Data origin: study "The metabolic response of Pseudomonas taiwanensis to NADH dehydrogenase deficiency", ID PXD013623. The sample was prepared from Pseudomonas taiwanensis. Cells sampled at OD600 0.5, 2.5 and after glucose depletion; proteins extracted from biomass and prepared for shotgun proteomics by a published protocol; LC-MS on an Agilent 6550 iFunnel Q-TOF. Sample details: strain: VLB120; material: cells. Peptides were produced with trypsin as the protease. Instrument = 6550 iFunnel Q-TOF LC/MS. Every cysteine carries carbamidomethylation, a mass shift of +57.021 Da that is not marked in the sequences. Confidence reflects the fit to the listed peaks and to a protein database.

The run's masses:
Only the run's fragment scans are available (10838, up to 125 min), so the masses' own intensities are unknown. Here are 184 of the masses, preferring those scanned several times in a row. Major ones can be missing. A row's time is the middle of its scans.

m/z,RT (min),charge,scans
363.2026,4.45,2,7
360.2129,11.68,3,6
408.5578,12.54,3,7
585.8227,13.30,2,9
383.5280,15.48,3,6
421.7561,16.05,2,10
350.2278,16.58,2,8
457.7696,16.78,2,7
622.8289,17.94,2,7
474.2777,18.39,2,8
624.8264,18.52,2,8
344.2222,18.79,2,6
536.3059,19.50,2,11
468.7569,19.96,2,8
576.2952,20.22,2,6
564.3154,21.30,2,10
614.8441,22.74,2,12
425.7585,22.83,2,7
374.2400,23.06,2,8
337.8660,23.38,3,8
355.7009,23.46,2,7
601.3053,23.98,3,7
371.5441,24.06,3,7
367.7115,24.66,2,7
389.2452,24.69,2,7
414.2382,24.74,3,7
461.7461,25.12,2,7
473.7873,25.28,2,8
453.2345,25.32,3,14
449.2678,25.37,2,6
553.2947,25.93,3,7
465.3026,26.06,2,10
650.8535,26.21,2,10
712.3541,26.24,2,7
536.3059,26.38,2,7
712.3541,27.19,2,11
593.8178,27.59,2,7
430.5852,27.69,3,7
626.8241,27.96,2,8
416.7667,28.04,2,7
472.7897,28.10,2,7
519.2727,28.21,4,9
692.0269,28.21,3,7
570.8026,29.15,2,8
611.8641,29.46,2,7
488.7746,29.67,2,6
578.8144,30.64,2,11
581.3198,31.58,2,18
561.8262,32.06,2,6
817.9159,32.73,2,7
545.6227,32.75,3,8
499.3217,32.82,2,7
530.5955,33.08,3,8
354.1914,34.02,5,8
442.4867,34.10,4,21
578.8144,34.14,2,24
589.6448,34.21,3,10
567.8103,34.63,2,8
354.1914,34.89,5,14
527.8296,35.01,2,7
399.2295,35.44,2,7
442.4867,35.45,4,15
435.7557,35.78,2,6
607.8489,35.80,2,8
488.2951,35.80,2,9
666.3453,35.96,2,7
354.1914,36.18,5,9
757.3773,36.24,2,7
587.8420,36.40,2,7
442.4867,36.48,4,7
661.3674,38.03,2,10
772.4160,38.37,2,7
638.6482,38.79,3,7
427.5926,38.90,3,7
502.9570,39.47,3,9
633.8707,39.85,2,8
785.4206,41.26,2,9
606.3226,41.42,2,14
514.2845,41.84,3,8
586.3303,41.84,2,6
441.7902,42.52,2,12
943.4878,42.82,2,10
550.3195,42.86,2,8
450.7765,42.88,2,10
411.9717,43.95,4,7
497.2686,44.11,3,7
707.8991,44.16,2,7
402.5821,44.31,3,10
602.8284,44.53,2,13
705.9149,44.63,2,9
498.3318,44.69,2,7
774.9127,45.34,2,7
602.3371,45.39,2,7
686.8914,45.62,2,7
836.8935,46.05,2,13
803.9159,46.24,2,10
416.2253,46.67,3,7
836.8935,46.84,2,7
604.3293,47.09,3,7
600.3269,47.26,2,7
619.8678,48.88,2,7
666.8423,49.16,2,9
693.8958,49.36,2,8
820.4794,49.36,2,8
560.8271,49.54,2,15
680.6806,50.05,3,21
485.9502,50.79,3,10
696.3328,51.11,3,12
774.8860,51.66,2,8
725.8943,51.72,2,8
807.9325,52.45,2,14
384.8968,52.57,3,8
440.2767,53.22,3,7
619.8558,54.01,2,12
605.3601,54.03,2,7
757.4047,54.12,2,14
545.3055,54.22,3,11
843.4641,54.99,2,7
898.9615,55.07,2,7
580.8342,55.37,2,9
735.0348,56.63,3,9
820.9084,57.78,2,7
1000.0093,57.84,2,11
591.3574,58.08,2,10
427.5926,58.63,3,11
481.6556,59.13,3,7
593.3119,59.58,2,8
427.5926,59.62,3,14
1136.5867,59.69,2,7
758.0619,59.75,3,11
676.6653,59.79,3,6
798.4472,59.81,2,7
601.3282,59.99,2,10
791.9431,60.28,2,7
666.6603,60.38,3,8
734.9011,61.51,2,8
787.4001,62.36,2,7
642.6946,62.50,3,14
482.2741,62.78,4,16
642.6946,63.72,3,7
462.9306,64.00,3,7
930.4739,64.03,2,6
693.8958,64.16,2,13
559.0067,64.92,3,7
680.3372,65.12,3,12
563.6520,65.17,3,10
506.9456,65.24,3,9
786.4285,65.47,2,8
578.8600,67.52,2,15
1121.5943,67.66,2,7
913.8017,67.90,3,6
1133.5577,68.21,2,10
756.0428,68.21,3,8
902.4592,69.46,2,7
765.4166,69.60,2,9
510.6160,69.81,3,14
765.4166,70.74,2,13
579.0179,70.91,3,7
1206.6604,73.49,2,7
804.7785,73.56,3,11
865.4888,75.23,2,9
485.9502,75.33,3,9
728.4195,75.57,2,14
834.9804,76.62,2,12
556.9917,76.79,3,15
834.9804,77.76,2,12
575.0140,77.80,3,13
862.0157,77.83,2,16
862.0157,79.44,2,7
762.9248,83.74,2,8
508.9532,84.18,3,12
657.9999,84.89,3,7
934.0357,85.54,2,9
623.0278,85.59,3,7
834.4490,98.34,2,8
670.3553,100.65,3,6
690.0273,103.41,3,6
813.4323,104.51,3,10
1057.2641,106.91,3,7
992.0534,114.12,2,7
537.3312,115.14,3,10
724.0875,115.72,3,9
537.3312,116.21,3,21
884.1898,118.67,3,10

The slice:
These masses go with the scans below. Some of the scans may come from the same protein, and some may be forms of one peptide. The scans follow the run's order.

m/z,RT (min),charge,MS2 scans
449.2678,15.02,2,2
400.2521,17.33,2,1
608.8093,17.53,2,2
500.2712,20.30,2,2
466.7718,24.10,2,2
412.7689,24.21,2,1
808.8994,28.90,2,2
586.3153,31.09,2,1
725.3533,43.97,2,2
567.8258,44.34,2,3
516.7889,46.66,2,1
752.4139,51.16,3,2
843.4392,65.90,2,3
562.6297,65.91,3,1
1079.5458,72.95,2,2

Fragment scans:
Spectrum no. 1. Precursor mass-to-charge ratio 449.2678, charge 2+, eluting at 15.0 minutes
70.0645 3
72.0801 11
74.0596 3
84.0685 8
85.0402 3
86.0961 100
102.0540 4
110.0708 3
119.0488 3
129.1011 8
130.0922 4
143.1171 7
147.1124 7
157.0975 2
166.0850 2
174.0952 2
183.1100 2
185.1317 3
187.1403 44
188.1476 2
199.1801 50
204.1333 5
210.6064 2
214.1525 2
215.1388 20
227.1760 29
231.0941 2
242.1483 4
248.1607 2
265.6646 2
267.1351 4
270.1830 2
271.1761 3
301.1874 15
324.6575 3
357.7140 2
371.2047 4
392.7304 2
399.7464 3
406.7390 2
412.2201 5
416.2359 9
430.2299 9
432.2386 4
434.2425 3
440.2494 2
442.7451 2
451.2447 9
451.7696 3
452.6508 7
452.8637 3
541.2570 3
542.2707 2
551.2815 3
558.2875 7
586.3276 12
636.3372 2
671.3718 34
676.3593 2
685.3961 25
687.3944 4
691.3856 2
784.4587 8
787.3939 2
What each peak is:
| m/z | ion |
|---|---|
| 70.0645 | imm P |
| 86.0961 | imm L/I |
| 102.0540 | imm E |
| 129.1011 | y1-18 |
| 147.1124 | y1 |
| 199.1801 | a2 |
| 204.1333 | y2 |
| 227.1760 | b2 |
| 242.1483 | internal LQ |
| 301.1874 | y3 |
| 392.7304 | y7(2+) |
| 412.2201 | y4-18 |
| 430.2299 | y4 |
| 541.2570 | y5-17 |
| 558.2875 | y5 |
| 671.3718 | y6 |
| 784.4587 | y7 |
First choice: ILLQEPGK (probable)
From: DUF726 domain-containing protein (HU747_04755, A0ABR6V3A6)

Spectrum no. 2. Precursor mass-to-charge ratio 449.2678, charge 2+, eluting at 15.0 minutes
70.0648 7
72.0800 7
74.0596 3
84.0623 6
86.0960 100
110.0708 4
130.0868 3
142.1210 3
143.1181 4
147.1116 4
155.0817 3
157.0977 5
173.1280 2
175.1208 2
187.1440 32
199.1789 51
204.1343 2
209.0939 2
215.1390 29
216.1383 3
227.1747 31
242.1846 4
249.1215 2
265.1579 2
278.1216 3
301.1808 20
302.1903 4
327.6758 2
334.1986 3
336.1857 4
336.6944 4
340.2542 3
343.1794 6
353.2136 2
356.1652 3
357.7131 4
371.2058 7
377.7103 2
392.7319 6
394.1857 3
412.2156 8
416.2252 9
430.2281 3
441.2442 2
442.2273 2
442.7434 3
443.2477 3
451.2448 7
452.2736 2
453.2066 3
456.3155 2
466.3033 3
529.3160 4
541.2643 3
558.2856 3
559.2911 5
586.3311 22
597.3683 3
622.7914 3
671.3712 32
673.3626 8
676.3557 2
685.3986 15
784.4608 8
Same precursor as scan 1 and at about the same time. Recurring here: scan 1's b2, y1, y2, y4, y5, y6, y7 and y7(2+).
What each peak is:
| m/z | ion |
|---|---|
| 70.0648 | imm P |
| 86.0960 | imm L/I |
| 130.0868 | y1-17 |
| 147.1116 | y1 |
| 155.0817 | internal PG |
| 199.1789 | a2 |
| 204.1343 | y2 |
| 227.1747 | b2 |
| 327.6758 | y6-17(2+) |
| 336.1857 | y6(2+) |
| 340.2542 | b3 |
| 392.7319 | y7(2+) |
| 412.2156 | y4-18 |
| 430.2281 | y4 |
| 541.2643 | y5-17 |
| 558.2856 | y5 |
| 597.3683 | b5 |
| 671.3712 | y6 |
| 784.4608 | y7 |
First choice: ILLQEPGK (probable)
From: DUF726 domain-containing protein (HU747_04755, A0ABR6V3A6)

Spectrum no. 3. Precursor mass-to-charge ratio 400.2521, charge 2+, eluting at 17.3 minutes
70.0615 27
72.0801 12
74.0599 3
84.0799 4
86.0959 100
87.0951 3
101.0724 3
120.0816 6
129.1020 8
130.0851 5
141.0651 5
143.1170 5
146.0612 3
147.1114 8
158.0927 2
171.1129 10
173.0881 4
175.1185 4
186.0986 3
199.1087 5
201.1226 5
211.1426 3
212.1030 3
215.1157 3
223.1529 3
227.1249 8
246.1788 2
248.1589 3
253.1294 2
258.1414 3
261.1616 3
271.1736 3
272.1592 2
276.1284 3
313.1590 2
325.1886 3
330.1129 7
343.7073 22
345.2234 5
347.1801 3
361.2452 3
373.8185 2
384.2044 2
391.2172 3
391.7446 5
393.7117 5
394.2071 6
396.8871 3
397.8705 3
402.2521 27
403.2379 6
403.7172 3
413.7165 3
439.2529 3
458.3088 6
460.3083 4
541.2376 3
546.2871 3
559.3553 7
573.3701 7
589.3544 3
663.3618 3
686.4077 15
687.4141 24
What each peak is:
| m/z | ion |
|---|---|
| 72.0801 | imm V |
| 74.0599 | imm T |
| 84.0799 | imm K-17 |
| 86.0959 | imm L/I |
| 129.1020 | y1-18 |
| 130.0851 | y1-17 |
| 147.1114 | y1 |
| 211.1426 | b2 |
| 248.1589 | y2 |
| 343.7073 | y6(2+) |
| 361.2452 | y3 |
| 439.2529 | b4 |
| 460.3083 | y4 |
| 589.3544 | y5 |
| 686.4077 | y6 |
First choice: LPEVLTK (probable)
From: DUF726 domain-containing protein (HU747_04755, A0ABR6V3A6)

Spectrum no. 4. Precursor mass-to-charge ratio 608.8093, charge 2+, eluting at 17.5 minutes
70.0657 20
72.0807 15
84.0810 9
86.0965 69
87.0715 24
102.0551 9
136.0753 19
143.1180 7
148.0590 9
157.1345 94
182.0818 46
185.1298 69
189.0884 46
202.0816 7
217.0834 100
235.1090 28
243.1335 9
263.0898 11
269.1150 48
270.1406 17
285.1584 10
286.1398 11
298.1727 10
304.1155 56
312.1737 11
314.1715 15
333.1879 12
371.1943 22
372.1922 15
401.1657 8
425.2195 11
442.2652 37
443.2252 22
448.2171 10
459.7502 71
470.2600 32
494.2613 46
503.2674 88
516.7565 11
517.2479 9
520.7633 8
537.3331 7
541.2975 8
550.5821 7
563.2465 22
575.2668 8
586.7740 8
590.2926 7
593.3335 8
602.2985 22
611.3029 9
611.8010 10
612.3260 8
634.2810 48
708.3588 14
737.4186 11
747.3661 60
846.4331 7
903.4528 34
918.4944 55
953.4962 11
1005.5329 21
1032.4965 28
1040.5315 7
What each peak is:
| m/z | ion |
|---|---|
| 72.0807 | imm V |
| 86.0965 | imm L/I |
| 102.0551 | imm E |
| 157.1345 | a2 |
| 185.1298 | b2 |
| 286.1398 | internal EGV |
| 314.1715 | b3 |
| 333.1879 | y3 |
| 371.1943 | b4 |
| 442.2652 | a5 |
| 443.2252 | y9-18(2+) |
| 448.2171 | y4 |
| 470.2600 | b5 |
| 516.7565 | y10(2+) |
| 563.2465 | y5 |
| 634.2810 | y6 |
| 747.3661 | y7 |
| 846.4331 | y8 |
| 903.4528 | y9 |
| 1032.4965 | y10 |
First choice: AIEGVLADDASR (confident)
From: Type VI secretion system contractile sheath small subunit (tssB, A0ABR6V4B1)

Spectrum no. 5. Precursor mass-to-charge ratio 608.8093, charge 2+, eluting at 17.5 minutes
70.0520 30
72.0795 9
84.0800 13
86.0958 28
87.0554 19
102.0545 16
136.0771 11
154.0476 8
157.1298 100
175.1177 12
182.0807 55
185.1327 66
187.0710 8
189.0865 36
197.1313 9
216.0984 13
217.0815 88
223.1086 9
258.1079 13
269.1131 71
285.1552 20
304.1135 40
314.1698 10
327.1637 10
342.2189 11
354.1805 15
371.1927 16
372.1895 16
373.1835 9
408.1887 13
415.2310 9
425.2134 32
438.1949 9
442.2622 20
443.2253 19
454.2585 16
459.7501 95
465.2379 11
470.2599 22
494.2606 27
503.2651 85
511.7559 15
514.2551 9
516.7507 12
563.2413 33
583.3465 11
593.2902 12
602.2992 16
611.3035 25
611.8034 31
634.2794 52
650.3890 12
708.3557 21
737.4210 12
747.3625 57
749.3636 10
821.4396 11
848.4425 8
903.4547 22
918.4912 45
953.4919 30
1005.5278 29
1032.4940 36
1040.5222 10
Same precursor as scan 4 and at about the same time. The peaks in common include scan 4's b4, b5, y5, y6, y7, y9, y10 and y10(2+).
What each peak is:
| m/z | ion |
|---|---|
| 72.0795 | imm V |
| 86.0958 | imm L/I |
| 102.0545 | imm E |
| 175.1177 | y1 |
| 314.1698 | b3 |
| 371.1927 | b4 |
| 442.2622 | a5 |
| 443.2253 | y9-18(2+) |
| 470.2599 | b5 |
| 516.7507 | y10(2+) |
| 563.2413 | y5 |
| 583.3465 | b6 |
| 634.2794 | y6 |
| 747.3625 | y7 |
| 903.4547 | y9 |
| 1032.4940 | y10 |
First choice: AIEGVLADDASR (confident)
From: Type VI secretion system contractile sheath small subunit (tssB, A0ABR6V4B1)

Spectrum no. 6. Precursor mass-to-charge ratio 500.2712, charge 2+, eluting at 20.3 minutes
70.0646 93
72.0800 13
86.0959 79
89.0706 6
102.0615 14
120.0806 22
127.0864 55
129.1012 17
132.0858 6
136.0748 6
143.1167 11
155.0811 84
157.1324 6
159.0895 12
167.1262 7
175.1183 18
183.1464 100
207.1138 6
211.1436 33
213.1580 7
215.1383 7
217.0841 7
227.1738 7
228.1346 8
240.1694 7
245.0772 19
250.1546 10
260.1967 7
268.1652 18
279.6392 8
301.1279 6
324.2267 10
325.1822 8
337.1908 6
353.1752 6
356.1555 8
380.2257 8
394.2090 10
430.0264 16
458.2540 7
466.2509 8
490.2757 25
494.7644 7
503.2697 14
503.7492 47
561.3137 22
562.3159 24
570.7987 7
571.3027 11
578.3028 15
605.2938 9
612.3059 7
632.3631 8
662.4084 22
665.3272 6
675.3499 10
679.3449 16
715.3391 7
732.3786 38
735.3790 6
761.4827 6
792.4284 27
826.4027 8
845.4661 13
What each peak is:
| m/z | ion |
|---|---|
| 70.0646 | imm P |
| 86.0959 | imm L/I |
| 120.0806 | imm F |
| 127.0864 | a2 |
| 155.0811 | b2 |
| 175.1183 | y1 |
| 211.1436 | internal PL |
| 240.1694 | a3 |
| 250.1546 | b3-18 |
| 268.1652 | b3 |
| 325.1822 | b4 |
| 490.2757 | y4 |
| 561.3137 | y5 |
| 675.3499 | y6 |
| 732.3786 | y7 |
| 845.4661 | y8 |
First choice: GPLGNAPAFR (confident)
From: Type VI secretion system contractile sheath small subunit (tssB, A0ABR6V4B1)

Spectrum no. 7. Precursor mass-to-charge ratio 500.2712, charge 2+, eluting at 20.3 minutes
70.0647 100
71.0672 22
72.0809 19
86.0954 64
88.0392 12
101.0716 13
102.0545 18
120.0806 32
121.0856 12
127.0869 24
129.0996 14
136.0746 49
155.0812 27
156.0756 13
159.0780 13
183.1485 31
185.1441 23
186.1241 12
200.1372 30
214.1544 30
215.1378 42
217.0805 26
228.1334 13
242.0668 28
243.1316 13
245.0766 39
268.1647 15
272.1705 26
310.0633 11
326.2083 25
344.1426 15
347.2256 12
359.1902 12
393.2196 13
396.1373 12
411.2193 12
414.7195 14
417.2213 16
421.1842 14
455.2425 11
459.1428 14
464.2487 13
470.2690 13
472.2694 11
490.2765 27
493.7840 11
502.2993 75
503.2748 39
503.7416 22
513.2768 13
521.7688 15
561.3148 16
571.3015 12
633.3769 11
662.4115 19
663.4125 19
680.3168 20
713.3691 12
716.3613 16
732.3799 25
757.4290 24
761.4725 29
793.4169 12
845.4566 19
Same precursor as scan 6 and at about the same time. Shared peaks include that scan's b2, b3, y4, y5, y7 and y8.
What each peak is:
| m/z | ion |
|---|---|
| 70.0647 | imm P |
| 71.0672 | imm P M+1 |
| 86.0954 | imm L/I |
| 120.0806 | imm F |
| 127.0869 | a2 |
| 155.0812 | b2 |
| 268.1647 | b3 |
| 393.2196 | y3 |
| 414.7195 | y8-17(2+) |
| 472.2694 | y4-18 |
| 490.2765 | y4 |
| 561.3148 | y5 |
| 732.3799 | y7 |
| 845.4566 | y8 |
First choice: GPLGNAPAFR (confident)
From: Type VI secretion system contractile sheath small subunit (tssB, A0ABR6V4B1)

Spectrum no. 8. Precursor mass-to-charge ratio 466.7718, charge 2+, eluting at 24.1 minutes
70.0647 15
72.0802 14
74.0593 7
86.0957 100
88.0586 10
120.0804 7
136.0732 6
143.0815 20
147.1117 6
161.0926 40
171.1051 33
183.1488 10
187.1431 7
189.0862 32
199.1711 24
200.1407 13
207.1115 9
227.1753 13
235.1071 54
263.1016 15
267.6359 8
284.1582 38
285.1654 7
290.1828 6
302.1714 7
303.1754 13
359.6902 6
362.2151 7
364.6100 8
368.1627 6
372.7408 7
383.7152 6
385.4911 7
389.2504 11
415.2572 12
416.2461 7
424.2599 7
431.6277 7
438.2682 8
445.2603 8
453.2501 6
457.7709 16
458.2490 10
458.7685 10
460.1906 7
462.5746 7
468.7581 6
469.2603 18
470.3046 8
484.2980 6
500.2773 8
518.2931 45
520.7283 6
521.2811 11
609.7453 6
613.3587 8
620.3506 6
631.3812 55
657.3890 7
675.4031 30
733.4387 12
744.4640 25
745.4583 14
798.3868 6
What each peak is:
| m/z | ion |
|---|---|
| 74.0593 | imm T |
| 86.0957 | imm L/I |
| 161.0926 | a2 |
| 189.0862 | b2 |
| 227.1753 | internal LI |
| 284.1582 | b3-18 |
| 302.1714 | b3 |
| 372.7408 | y6(2+) |
| 389.2504 | y3 |
| 415.2572 | b4 |
| 457.7709 | p-18(2+) |
| 500.2773 | y4-18 |
| 518.2931 | y4 |
| 613.3587 | y5-18 |
| 631.3812 | y5 |
| 744.4640 | y6 |
First choice: STLIETLR (probable)
From: DUF726 domain-containing protein (HU747_04755, A0ABR6V3A6)

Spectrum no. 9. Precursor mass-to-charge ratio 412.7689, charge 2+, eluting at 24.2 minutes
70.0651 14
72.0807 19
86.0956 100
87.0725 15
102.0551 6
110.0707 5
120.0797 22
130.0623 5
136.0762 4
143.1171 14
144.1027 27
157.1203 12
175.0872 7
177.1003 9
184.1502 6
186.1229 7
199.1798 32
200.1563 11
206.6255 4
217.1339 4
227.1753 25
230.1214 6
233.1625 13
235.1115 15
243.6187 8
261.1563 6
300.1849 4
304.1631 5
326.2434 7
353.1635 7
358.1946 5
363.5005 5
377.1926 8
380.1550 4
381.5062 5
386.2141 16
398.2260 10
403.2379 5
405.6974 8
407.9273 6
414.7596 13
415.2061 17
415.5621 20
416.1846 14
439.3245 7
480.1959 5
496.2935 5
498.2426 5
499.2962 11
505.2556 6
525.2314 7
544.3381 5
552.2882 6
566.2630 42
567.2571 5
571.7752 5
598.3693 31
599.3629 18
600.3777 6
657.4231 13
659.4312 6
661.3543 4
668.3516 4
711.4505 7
What each peak is:
| m/z | ion |
|---|---|
| 70.0651 | imm P |
| 72.0807 | imm V |
| 86.0956 | imm L/I |
| 199.1798 | a2 |
| 227.1753 | b2 |
| 326.2434 | b3 |
| 386.2141 | y3 |
| 439.3245 | b4 |
| 499.2962 | y4 |
| 598.3693 | y5 |
| 711.4505 | y6 |
First choice: LLVLPNR (probable)
From: Lipid A export permease/ATP-binding protein MsbA (msbA, A0ABR6V2U9)

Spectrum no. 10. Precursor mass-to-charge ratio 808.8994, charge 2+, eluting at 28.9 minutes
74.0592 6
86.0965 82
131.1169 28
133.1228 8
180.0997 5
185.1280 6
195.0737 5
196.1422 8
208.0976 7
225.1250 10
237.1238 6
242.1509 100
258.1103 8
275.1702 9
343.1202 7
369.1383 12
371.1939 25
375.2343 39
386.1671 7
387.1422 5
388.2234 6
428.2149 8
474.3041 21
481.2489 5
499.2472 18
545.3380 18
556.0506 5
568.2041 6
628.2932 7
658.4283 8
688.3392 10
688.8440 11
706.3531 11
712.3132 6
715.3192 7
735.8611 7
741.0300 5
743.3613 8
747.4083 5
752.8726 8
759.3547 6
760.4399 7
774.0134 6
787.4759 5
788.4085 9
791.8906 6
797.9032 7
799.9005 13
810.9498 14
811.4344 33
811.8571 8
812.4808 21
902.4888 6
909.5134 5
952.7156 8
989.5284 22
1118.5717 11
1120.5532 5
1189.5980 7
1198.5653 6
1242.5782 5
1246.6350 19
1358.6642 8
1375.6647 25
What each peak is:
| m/z | ion |
|---|---|
| 86.0965 | imm L/I |
| 185.1280 | internal LA |
| 225.1250 | b2-17 |
| 242.1509 | b2 |
| 258.1103 | internal QE |
| 371.1939 | b3 |
| 375.2343 | y3 |
| 386.1671 | internal QEGA |
| 428.2149 | b4 |
| 474.3041 | y4 |
| 481.2489 | b5-18 |
| 499.2472 | b5 |
| 545.3380 | y5 |
| 628.2932 | b6 |
| 658.4283 | y6 |
| 688.3392 | y13(2+) |
| 688.8440 | y13(2+) M+1 |
| 715.3192 | b7 |
| 743.3613 | y14-18(2+) |
| 787.4759 | y7 |
| 799.9005 | p-18(2+) |
| 902.4888 | y8 |
| 989.5284 | y9 |
| 1118.5717 | y10 |
| 1189.5980 | y11 |
| 1242.5782 | b12 |
| 1246.6350 | y12 |
| 1358.6642 | y13-17 |
| 1375.6647 | y13 |
First choice: LQEGAESDELAVSLR (confident)
From: Type VI secretion system contractile sheath small subunit (tssB, A0ABR6V4B1)

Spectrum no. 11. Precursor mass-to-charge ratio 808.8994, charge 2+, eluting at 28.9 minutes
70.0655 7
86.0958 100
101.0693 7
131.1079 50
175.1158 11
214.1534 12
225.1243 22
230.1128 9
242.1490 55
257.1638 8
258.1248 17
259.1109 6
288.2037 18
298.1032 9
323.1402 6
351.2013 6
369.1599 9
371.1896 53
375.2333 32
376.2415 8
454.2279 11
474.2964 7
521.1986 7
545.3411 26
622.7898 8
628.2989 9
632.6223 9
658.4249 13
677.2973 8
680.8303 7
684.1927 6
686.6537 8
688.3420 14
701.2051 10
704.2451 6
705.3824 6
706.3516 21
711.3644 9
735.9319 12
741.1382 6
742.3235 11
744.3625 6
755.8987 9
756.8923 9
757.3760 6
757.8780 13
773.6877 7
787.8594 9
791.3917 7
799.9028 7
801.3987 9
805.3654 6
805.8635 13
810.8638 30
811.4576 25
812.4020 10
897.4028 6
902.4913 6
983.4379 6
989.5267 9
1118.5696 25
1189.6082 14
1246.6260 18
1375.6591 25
Same precursor as scan 10 and at about the same time. Shared peaks include scan 10's y6, y8, y9, y10, y11, y12, y13 and y13(2+).
What each peak is:
| m/z | ion |
|---|---|
| 86.0958 | imm L/I |
| 101.0693 | imm Q |
| 175.1158 | y1 |
| 214.1534 | a2 |
| 225.1243 | b2-17 |
| 242.1490 | b2 |
| 288.2037 | y2 |
| 371.1896 | b3 |
| 375.2333 | y3 |
| 474.2964 | y4 |
| 545.3411 | y5 |
| 628.2989 | b6 |
| 658.4249 | y6 |
| 688.3420 | y13(2+) |
| 799.9028 | p-18(2+) |
| 902.4913 | y8 |
| 989.5267 | y9 |
| 1118.5696 | y10 |
| 1189.6082 | y11 |
| 1246.6260 | y12 |
| 1375.6591 | y13 |
First choice: LQEGAESDELAVSLR (confident)
From: Type VI secretion system contractile sheath small subunit (tssB, A0ABR6V4B1)

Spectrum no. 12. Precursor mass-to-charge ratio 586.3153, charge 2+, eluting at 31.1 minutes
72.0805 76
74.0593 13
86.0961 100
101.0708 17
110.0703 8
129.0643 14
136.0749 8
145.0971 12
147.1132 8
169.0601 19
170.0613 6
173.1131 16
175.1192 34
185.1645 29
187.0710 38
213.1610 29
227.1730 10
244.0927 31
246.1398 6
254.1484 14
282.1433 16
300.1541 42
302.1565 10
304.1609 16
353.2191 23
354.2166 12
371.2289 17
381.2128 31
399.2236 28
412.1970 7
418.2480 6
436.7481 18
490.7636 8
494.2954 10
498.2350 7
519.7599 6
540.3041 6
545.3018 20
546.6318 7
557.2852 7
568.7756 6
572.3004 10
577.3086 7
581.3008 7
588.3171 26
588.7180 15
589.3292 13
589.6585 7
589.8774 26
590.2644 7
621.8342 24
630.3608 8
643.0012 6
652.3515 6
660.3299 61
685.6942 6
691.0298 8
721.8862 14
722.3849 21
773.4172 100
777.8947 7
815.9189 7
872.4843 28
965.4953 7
What each peak is:
| m/z | ion |
|---|---|
| 72.0805 | imm V |
| 86.0961 | imm L/I |
| 101.0708 | imm Q |
| 169.0601 | b2-18 |
| 170.0613 | b2-18 M+1 |
| 175.1192 | y1 |
| 185.1645 | internal LV-28 |
| 187.0710 | b2 |
| 213.1610 | internal LV |
| 244.0927 | internal DQ |
| 282.1433 | b3-18 |
| 300.1541 | b3 |
| 304.1609 | y2 |
| 371.2289 | a4 |
| 381.2128 | b4-18 |
| 399.2236 | b4 |
| 436.7481 | y7(2+) |
| 494.2954 | b5-18 |
| 545.3018 | y4 |
| 577.3086 | p-18(2+) |
| 660.3299 | y5 |
| 773.4172 | y6 |
| 872.4843 | y7 |
First choice: EGLVLDQIER (confident)
From: DUF726 domain-containing protein (HU747_04755, A0ABR6V3A6)

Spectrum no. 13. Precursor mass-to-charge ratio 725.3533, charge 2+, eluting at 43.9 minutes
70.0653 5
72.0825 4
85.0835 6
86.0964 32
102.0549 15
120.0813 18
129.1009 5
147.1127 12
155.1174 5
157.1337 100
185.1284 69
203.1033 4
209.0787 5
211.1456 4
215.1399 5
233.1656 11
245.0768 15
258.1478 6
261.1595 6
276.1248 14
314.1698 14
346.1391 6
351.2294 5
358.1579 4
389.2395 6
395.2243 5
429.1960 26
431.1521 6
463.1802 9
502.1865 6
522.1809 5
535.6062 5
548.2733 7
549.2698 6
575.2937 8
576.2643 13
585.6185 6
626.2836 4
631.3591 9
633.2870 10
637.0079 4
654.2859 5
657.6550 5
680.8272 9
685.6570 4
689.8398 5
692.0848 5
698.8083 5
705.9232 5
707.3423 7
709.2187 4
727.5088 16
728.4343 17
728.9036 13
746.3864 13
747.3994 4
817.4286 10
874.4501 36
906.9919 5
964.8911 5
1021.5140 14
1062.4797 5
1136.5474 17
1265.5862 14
What each peak is:
| m/z | ion |
|---|---|
| 86.0964 | imm L/I |
| 102.0549 | imm E |
| 120.0813 | imm F |
| 129.1009 | y1-18 |
| 147.1127 | y1 |
| 157.1337 | a2 |
| 185.1284 | b2 |
| 245.0768 | internal ED |
| 258.1478 | y2-18 |
| 314.1698 | b3 |
| 358.1579 | internal LED |
| 389.2395 | y3 |
| 429.1960 | b4 |
| 548.2733 | a5 |
| 576.2643 | b5 |
| 631.3591 | y5 |
| 633.2870 | b6 |
| 680.8272 | y12-18(2+) |
| 689.8398 | y12(2+) |
| 746.3864 | y6 |
| 817.4286 | y7 |
| 874.4501 | y8 |
| 1021.5140 | y9 |
| 1136.5474 | y10 |
| 1265.5862 | y11 |
First choice: ALEDFGADELLEK (confident)
From: DUF726 domain-containing protein (HU747_04755, A0ABR6V3A6)

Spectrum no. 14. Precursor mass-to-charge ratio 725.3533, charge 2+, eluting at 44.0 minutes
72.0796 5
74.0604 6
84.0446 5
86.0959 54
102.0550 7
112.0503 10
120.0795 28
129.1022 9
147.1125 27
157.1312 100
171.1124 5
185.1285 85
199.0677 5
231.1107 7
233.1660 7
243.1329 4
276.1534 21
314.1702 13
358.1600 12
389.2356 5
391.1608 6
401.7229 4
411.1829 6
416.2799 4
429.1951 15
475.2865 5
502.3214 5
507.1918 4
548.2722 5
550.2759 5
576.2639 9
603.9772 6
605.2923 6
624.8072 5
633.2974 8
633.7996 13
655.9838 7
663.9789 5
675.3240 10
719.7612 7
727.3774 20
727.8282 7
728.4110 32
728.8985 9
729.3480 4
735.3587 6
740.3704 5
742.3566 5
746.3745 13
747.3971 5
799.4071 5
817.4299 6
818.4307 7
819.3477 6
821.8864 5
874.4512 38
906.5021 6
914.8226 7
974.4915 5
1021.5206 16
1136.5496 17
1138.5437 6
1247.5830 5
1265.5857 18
Same precursor as scan 13 and at about the same time. Shared peaks include scan 13's b5, y1, y3, y7, y8, y9, y10 and y11.
What each peak is:
| m/z | ion |
|---|---|
| 84.0446 | imm E-18 |
| 86.0959 | imm L/I |
| 102.0550 | imm E |
| 120.0795 | imm F |
| 129.1022 | y1-18 |
| 147.1125 | y1 |
| 157.1312 | a2 |
| 185.1285 | b2 |
| 243.1329 | internal LE |
| 276.1534 | y2 |
| 314.1702 | b3 |
| 358.1600 | internal LED |
| 389.2356 | y3 |
| 391.1608 | internal DFGA |
| 411.1829 | b4-18 |
| 429.1951 | b4 |
| 502.3214 | y4 |
| 548.2722 | a5 |
| 576.2639 | b5 |
| 799.4071 | y7-18 |
| 817.4299 | y7 |
| 819.3477 | b8 |
| 874.4512 | y8 |
| 1021.5206 | y9 |
| 1136.5496 | y10 |
| 1247.5830 | y11-18 |
| 1265.5857 | y11 |
First choice: ALEDFGADELLEK (confident)
From: DUF726 domain-containing protein (HU747_04755, A0ABR6V3A6)

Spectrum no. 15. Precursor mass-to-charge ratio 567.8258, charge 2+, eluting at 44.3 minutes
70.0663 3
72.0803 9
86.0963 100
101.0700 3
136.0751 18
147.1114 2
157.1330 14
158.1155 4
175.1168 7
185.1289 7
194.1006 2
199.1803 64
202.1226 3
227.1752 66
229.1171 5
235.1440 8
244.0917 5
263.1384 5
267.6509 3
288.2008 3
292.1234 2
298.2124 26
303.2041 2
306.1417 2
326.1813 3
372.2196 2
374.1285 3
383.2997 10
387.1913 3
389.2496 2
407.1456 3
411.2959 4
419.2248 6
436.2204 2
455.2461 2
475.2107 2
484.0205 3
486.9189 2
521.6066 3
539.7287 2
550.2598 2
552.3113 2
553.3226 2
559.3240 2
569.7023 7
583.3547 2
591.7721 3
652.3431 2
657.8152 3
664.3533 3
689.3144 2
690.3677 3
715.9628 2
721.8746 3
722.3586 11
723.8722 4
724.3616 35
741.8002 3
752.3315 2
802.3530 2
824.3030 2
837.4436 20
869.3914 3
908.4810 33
What each peak is:
| m/z | ion |
|---|---|
| 86.0963 | imm L/I |
| 136.0751 | imm Y |
| 157.1330 | internal LA-28 |
| 175.1168 | y1 |
| 185.1289 | internal LA |
| 199.1803 | a2 |
| 227.1752 | b2 |
| 288.2008 | y2 |
| 298.2124 | b3 |
| 372.2196 | y3-17 |
| 383.2997 | a4 |
| 389.2496 | y3 |
| 411.2959 | b4 |
| 419.2248 | y7(2+) |
| 552.3113 | y4 |
| 724.3616 | y6 |
| 837.4436 | y7 |
| 908.4810 | y8 |
First choice: LLAIGDYTLR (confident)
From: Type VI secretion system contractile sheath small subunit (tssB, A0ABR6V4B1)

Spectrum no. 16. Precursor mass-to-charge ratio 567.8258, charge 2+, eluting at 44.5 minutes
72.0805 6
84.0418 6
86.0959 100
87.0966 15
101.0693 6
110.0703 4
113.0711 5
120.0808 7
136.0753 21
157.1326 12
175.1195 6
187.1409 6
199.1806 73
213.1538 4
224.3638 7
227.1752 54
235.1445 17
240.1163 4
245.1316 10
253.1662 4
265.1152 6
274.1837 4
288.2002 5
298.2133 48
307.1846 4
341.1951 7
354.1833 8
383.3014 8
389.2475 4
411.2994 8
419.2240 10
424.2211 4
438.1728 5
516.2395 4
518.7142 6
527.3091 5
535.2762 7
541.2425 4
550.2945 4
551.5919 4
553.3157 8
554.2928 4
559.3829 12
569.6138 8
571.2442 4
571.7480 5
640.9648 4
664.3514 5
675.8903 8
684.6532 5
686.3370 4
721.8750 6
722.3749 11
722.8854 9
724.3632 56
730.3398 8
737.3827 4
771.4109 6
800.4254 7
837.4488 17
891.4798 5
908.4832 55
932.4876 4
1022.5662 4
The same precursor as scan 15 and at about the same time. Recurring here: scan 15's b4, y1, y2, y3, y6, y7, y7(2+) and y8.
What each peak is:
| m/z | ion |
|---|---|
| 86.0959 | imm L/I |
| 136.0753 | imm Y |
| 175.1195 | y1 |
| 199.1806 | a2 |
| 227.1752 | b2 |
| 288.2002 | y2 |
| 298.2133 | b3 |
| 383.3014 | a4 |
| 389.2475 | y3 |
| 411.2994 | b4 |
| 419.2240 | y7(2+) |
| 724.3632 | y6 |
| 837.4488 | y7 |
| 908.4832 | y8 |
First choice: LLAIGDYTLR (confident)
From: Type VI secretion system contractile sheath small subunit (tssB, A0ABR6V4B1)

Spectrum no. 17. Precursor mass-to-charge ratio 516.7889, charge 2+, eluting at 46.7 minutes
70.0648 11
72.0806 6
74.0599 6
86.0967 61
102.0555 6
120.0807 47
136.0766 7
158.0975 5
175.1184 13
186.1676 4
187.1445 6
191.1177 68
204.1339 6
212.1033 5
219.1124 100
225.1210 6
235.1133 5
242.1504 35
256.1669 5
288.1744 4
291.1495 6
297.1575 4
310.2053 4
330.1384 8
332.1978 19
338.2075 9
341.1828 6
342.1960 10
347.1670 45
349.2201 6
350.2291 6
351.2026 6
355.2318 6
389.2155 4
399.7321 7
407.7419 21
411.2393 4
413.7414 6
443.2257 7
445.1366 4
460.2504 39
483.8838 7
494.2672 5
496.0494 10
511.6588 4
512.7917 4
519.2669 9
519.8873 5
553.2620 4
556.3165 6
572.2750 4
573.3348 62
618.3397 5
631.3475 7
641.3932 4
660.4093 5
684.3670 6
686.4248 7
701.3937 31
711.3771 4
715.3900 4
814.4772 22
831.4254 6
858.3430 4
What each peak is:
| m/z | ion |
|---|---|
| 86.0967 | imm L/I |
| 120.0807 | imm F |
| 175.1184 | y1 |
| 191.1177 | a2 |
| 219.1124 | b2 |
| 242.1504 | internal LQ |
| 330.1384 | y3-17 |
| 332.1978 | b3 |
| 342.1960 | y6-18(2+) |
| 347.1670 | y3 |
| 351.2026 | y6(2+) |
| 355.2318 | internal LQL |
| 389.2155 | internal FLQ |
| 407.7419 | y7(2+) |
| 443.2257 | b4-17 |
| 460.2504 | b4 |
| 556.3165 | b5-17 |
| 573.3348 | b5 |
| 684.3670 | y6-17 |
| 686.4248 | b6 |
| 701.3937 | y6 |
| 814.4772 | y7 |
First choice: AFLQLLGDR (confident)
From: DUF726 domain-containing protein (HU747_04755, A0ABR6V3A6)

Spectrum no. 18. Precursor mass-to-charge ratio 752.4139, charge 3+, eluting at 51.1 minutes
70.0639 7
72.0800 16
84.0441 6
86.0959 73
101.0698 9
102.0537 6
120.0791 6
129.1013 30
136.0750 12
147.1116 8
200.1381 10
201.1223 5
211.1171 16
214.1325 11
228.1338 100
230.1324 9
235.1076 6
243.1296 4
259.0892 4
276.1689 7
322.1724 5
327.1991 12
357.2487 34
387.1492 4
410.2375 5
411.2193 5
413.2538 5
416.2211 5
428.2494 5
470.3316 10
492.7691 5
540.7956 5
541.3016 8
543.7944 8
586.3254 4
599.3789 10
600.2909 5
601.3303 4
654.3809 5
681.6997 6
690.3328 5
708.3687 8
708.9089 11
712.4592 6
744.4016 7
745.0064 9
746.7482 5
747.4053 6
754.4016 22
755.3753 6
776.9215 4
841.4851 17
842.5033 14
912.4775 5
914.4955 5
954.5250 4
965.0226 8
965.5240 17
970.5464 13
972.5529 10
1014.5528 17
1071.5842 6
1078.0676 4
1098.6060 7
What each peak is:
| m/z | ion |
|---|---|
| 70.0639 | imm P |
| 72.0800 | imm V |
| 84.0441 | imm E-18 |
| 86.0959 | imm L/I |
| 101.0698 | imm Q |
| 102.0537 | imm E |
| 120.0791 | imm F |
| 129.1013 | y1-18 |
| 147.1116 | y1 |
| 200.1381 | a2 |
| 201.1223 | internal VT |
| 228.1338 | b2 |
| 276.1689 | internal FK |
| 327.1991 | b3 |
| 357.2487 | y3 |
| 387.1492 | internal QEE |
| 410.2375 | b4-18 |
| 411.2193 | b4-17 |
| 428.2494 | b4 |
| 470.3316 | y4 |
| 540.7956 | y9-18(2+) |
| 541.3016 | y9-17(2+) |
| 543.7944 | b11(2+) |
| 599.3789 | y5 |
| 712.4592 | y6 |
| 746.7482 | p-17(3+) |
| 776.9215 | y15(2+) |
| 914.4955 | y17(2+) |
| 954.5250 | b9-18 |
| 965.0226 | y18(2+) |
| 965.5240 | y18(2+) M+1 |
| 970.5464 | y8 |
| 972.5529 | b9 |
| 1014.5528 | y19(2+) |
| 1071.5842 | y20(2+) |
| 1098.6060 | y9 |
First choice: INVTFKPATGGAQEEIELPLK (confident)
From: Type VI secretion system contractile sheath small subunit (tssB, A0ABR6V4B1)

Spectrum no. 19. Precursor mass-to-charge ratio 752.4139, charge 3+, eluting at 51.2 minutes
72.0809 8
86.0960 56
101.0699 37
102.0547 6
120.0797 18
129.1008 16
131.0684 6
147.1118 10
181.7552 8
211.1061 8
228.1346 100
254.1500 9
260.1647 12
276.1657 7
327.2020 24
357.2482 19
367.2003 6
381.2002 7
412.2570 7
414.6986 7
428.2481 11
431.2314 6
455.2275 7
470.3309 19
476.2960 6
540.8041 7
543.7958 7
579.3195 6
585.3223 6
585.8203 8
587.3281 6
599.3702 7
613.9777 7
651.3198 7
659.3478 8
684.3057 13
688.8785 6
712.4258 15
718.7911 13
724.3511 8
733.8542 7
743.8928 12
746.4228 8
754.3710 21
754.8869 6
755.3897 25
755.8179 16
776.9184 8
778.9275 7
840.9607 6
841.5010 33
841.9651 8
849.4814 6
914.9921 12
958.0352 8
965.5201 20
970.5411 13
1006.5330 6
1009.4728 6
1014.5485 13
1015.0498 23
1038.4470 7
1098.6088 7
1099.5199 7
The same precursor as scan 18 and at about the same time. Recurring here: scan 18's y1, y3, y4, y5, y8, y9, y15(2+) and y19(2+).
What each peak is:
| m/z | ion |
|---|---|
| 72.0809 | imm V |
| 86.0960 | imm L/I |
| 101.0699 | imm Q |
| 102.0547 | imm E |
| 120.0797 | imm F |
| 129.1008 | y1-18 |
| 147.1118 | y1 |
| 211.1061 | b2-17 |
| 228.1346 | b2 |
| 327.2020 | b3 |
| 357.2482 | y3 |
| 428.2481 | b4 |
| 470.3309 | y4 |
| 540.8041 | y9-18(2+) |
| 543.7958 | b11(2+) |
| 579.3195 | b12(2+) |
| 585.3223 | y10(2+) |
| 585.8203 | y10(2+) M+1 |
| 599.3702 | y5 |
| 776.9184 | y15(2+) |
| 840.9607 | y16(2+) |
| 841.5010 | y7 |
| 970.5411 | y8 |
| 1014.5485 | y19(2+) |
| 1015.0498 | y19(2+) M+1 |
| 1098.6088 | y9 |
First choice: INVTFKPATGGAQEEIELPLK (confident)
From: Type VI secretion system contractile sheath small subunit (tssB, A0ABR6V4B1)

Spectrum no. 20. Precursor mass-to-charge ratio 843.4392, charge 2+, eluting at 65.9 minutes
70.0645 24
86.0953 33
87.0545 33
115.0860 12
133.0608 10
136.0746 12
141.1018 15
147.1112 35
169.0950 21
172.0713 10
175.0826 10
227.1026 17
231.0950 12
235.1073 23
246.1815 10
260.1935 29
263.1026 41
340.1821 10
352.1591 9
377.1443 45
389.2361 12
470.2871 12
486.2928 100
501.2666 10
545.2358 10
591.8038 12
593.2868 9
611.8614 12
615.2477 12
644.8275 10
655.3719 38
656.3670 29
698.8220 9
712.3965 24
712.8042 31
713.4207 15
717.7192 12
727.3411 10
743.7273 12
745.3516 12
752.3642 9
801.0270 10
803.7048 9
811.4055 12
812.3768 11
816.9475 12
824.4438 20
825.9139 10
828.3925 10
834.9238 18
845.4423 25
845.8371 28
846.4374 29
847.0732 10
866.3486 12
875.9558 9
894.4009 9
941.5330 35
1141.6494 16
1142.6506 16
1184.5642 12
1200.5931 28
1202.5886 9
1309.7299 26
What each peak is:
| m/z | ion |
|---|---|
| 70.0645 | imm P |
| 86.0953 | imm L/I |
| 87.0545 | imm N |
| 147.1112 | y1 |
| 227.1026 | internal PE |
| 235.1073 | a2 |
| 260.1935 | y2 |
| 263.1026 | b2 |
| 377.1443 | b3 |
| 389.2361 | y3 |
| 486.2928 | y4 |
| 545.2358 | b5 |
| 615.2477 | b6-17 |
| 655.3719 | y12(2+) |
| 712.3965 | y13(2+) |
| 713.4207 | y6 |
| 727.3411 | b7-18 |
| 745.3516 | b7 |
| 824.4438 | y7-18 |
| 834.9238 | p-17(2+) |
| 941.5330 | y8 |
| 1141.6494 | y10 |
| 1142.6506 | y10 M+1 |
| 1200.5931 | b11 |
| 1309.7299 | y12 |
First choice: DFNPASLVEQVPELK (confident)
From: Type VI secretion system contractile sheath small subunit (tssB, A0ABR6V4B1)

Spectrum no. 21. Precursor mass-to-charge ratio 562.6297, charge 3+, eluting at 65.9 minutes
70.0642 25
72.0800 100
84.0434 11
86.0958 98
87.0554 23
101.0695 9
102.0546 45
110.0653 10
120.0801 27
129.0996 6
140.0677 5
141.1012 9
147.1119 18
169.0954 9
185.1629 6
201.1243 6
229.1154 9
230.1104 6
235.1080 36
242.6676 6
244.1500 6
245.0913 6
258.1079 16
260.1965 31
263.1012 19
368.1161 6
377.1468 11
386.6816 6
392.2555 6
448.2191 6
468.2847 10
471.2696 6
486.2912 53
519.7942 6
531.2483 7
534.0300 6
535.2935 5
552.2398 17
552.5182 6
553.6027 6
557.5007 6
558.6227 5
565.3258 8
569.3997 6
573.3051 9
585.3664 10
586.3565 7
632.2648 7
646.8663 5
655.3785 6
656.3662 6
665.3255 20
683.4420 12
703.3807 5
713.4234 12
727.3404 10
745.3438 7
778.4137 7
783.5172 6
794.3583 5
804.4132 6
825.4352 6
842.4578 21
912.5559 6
The same neutral mass as scan 20, at another charge and at about the same time. The peaks in common include scan 20's b2, b3, b7, y1, y2, y4, y6 and y12(2+).
What each peak is:
| m/z | ion |
|---|---|
| 70.0642 | imm P |
| 72.0800 | imm V |
| 84.0434 | imm E-18 |
| 86.0958 | imm L/I |
| 87.0554 | imm N |
| 101.0695 | imm Q |
| 102.0546 | imm E |
| 120.0801 | imm F |
| 141.1012 | internal PA-28 |
| 147.1119 | y1 |
| 169.0954 | internal PA |
| 201.1243 | internal SL |
| 235.1080 | a2 |
| 245.0913 | b2-18 |
| 258.1079 | internal EQ |
| 260.1965 | y2 |
| 263.1012 | b2 |
| 377.1468 | b3 |
| 468.2847 | y4-18 |
| 471.2696 | y8(2+) |
| 486.2912 | y4 |
| 585.3664 | y5 |
| 632.2648 | b6 |
| 646.8663 | y12-17(2+) |
| 655.3785 | y12(2+) |
| 703.3807 | y13-18(2+) |
| 713.4234 | y6 |
| 727.3404 | b7-18 |
| 745.3438 | b7 |
| 825.4352 | y7-17 |
| 842.4578 | y7 |
First choice: DFNPASLVEQVPELK (confident)
From: Type VI secretion system contractile sheath small subunit (tssB, A0ABR6V4B1)

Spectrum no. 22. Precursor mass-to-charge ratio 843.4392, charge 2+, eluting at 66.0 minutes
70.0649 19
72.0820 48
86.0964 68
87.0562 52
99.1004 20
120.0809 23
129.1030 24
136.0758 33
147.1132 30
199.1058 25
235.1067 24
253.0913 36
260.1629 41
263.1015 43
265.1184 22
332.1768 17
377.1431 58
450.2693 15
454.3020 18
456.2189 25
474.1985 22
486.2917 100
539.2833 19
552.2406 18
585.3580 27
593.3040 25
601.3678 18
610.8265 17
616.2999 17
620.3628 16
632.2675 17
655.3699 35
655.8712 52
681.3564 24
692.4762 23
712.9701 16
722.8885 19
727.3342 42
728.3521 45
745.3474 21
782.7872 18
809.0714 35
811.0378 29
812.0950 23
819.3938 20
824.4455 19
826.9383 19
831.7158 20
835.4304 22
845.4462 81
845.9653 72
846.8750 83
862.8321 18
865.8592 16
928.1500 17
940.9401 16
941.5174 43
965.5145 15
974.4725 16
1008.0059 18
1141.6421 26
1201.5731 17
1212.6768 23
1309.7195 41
Same precursor as scan 20 and at about the same time. Shared peaks include scan 20's b3, b7, y1, y4, y8, y10, y12 and y12(2+).
What each peak is:
| m/z | ion |
|---|---|
| 70.0649 | imm P |
| 72.0820 | imm V |
| 86.0964 | imm L/I |
| 87.0562 | imm N |
| 120.0809 | imm F |
| 129.1030 | y1-18 |
| 147.1132 | y1 |
| 235.1067 | a2 |
| 263.1015 | b2 |
| 377.1431 | b3 |
| 474.1985 | b4 |
| 486.2917 | y4 |
| 585.3580 | y5 |
| 632.2675 | b6 |
| 655.3699 | y12(2+) |
| 655.8712 | y12(2+) M+1 |
| 727.3342 | b7-18 |
| 745.3474 | b7 |
| 824.4455 | y7-18 |
| 941.5174 | y8 |
| 1141.6421 | y10 |
| 1212.6768 | y11 |
| 1309.7195 | y12 |
First choice: DFNPASLVEQVPELK (confident)
From: Type VI secretion system contractile sheath small subunit (tssB, A0ABR6V4B1)

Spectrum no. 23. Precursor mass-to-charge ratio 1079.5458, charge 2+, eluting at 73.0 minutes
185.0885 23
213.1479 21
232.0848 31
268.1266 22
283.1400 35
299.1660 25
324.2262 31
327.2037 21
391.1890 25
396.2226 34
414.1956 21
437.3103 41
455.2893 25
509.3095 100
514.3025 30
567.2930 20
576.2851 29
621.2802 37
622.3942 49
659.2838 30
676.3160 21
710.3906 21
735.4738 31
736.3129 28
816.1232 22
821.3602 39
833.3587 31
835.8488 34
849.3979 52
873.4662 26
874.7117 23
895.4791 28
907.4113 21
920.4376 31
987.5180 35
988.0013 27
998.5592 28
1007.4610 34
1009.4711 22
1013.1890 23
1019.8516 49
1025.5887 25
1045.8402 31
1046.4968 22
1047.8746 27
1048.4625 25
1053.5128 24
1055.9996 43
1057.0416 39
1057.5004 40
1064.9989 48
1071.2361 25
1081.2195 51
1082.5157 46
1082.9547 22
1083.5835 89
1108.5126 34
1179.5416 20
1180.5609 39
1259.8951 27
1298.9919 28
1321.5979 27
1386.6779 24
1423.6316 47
What each peak is:
| m/z | ion |
|---|---|
| 283.1400 | b3 |
| 324.2262 | internal PLL |
| 391.1890 | y3 |
| 396.2226 | b4 |
| 437.3103 | internal PLLI |
| 455.2893 | internal LILD |
| 509.3095 | b5 |
| 621.2802 | y5 |
| 622.3942 | b6 |
| 735.4738 | b7 |
| 736.3129 | y6 |
| 849.3979 | y7 |
| 920.4376 | y8 |
| 1007.4610 | y9 |
| 1108.5126 | y10 |
| 1179.5416 | y11 |
| 1423.6316 | y13 |
First choice: NAPLLILDEATSALDTESER (confident)
From: Lipid A export permease/ATP-binding protein MsbA (msbA, A0ABR6V2U9)

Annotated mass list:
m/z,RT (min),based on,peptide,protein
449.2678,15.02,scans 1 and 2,ILLQEPGK,DUF726 domain-containing protein (A0ABR6V3A6)
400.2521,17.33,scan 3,LPEVLTK,DUF726 domain-containing protein (A0ABR6V3A6)
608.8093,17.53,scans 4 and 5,AIEGVLADDASR,tssB
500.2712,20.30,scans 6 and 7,GPLGNAPAFR,tssB
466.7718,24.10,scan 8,STLIETLR,DUF726 domain-containing protein (A0ABR6V3A6)
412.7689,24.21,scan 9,LLVLPNR,msbA
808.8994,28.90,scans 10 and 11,LQEGAESDELAVSLR,tssB
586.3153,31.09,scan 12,EGLVLDQIER,DUF726 domain-containing protein (A0ABR6V3A6)
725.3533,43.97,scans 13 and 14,ALEDFGADELLEK,DUF726 domain-containing protein (A0ABR6V3A6)
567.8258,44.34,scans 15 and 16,LLAIGDYTLR,tssB
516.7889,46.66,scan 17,AFLQLLGDR,DUF726 domain-containing protein (A0ABR6V3A6)
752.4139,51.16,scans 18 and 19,INVTFKPATGGAQEEIELPLK,tssB
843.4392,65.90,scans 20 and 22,DFNPASLVEQVPELK,tssB
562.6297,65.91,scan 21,DFNPASLVEQVPELK,tssB
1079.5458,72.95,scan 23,NAPLLILDEATSALDTESER,msbA

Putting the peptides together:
- Scans 1, 2, 3, 8, 12, 13, 14 and 17: 6 peptides of DUF726 domain-containing protein (HU747_04755, A0ABR6V3A6). These scans cover residues 238-244, 361-376, 630-639, 757-769 and 774-782 of its 1081 residues.
- Scans 4, 5, 6, 7, 10, 11, 15, 16, 18, 19, 20, 21 and 22: 6 peptides of Type VI secretion system contractile sheath small subunit (tssB, A0ABR6V4B1). These scans cover residues 13-43, 81-95, 101-115, 129-138 and 140-151 of its 166 residues.
- Scans 9 and 23: 2 peptides of Lipid A export permease/ATP-binding protein MsbA (msbA, A0ABR6V2U9). These scans cover residues 123-129 and 511-530 of its 602 residues.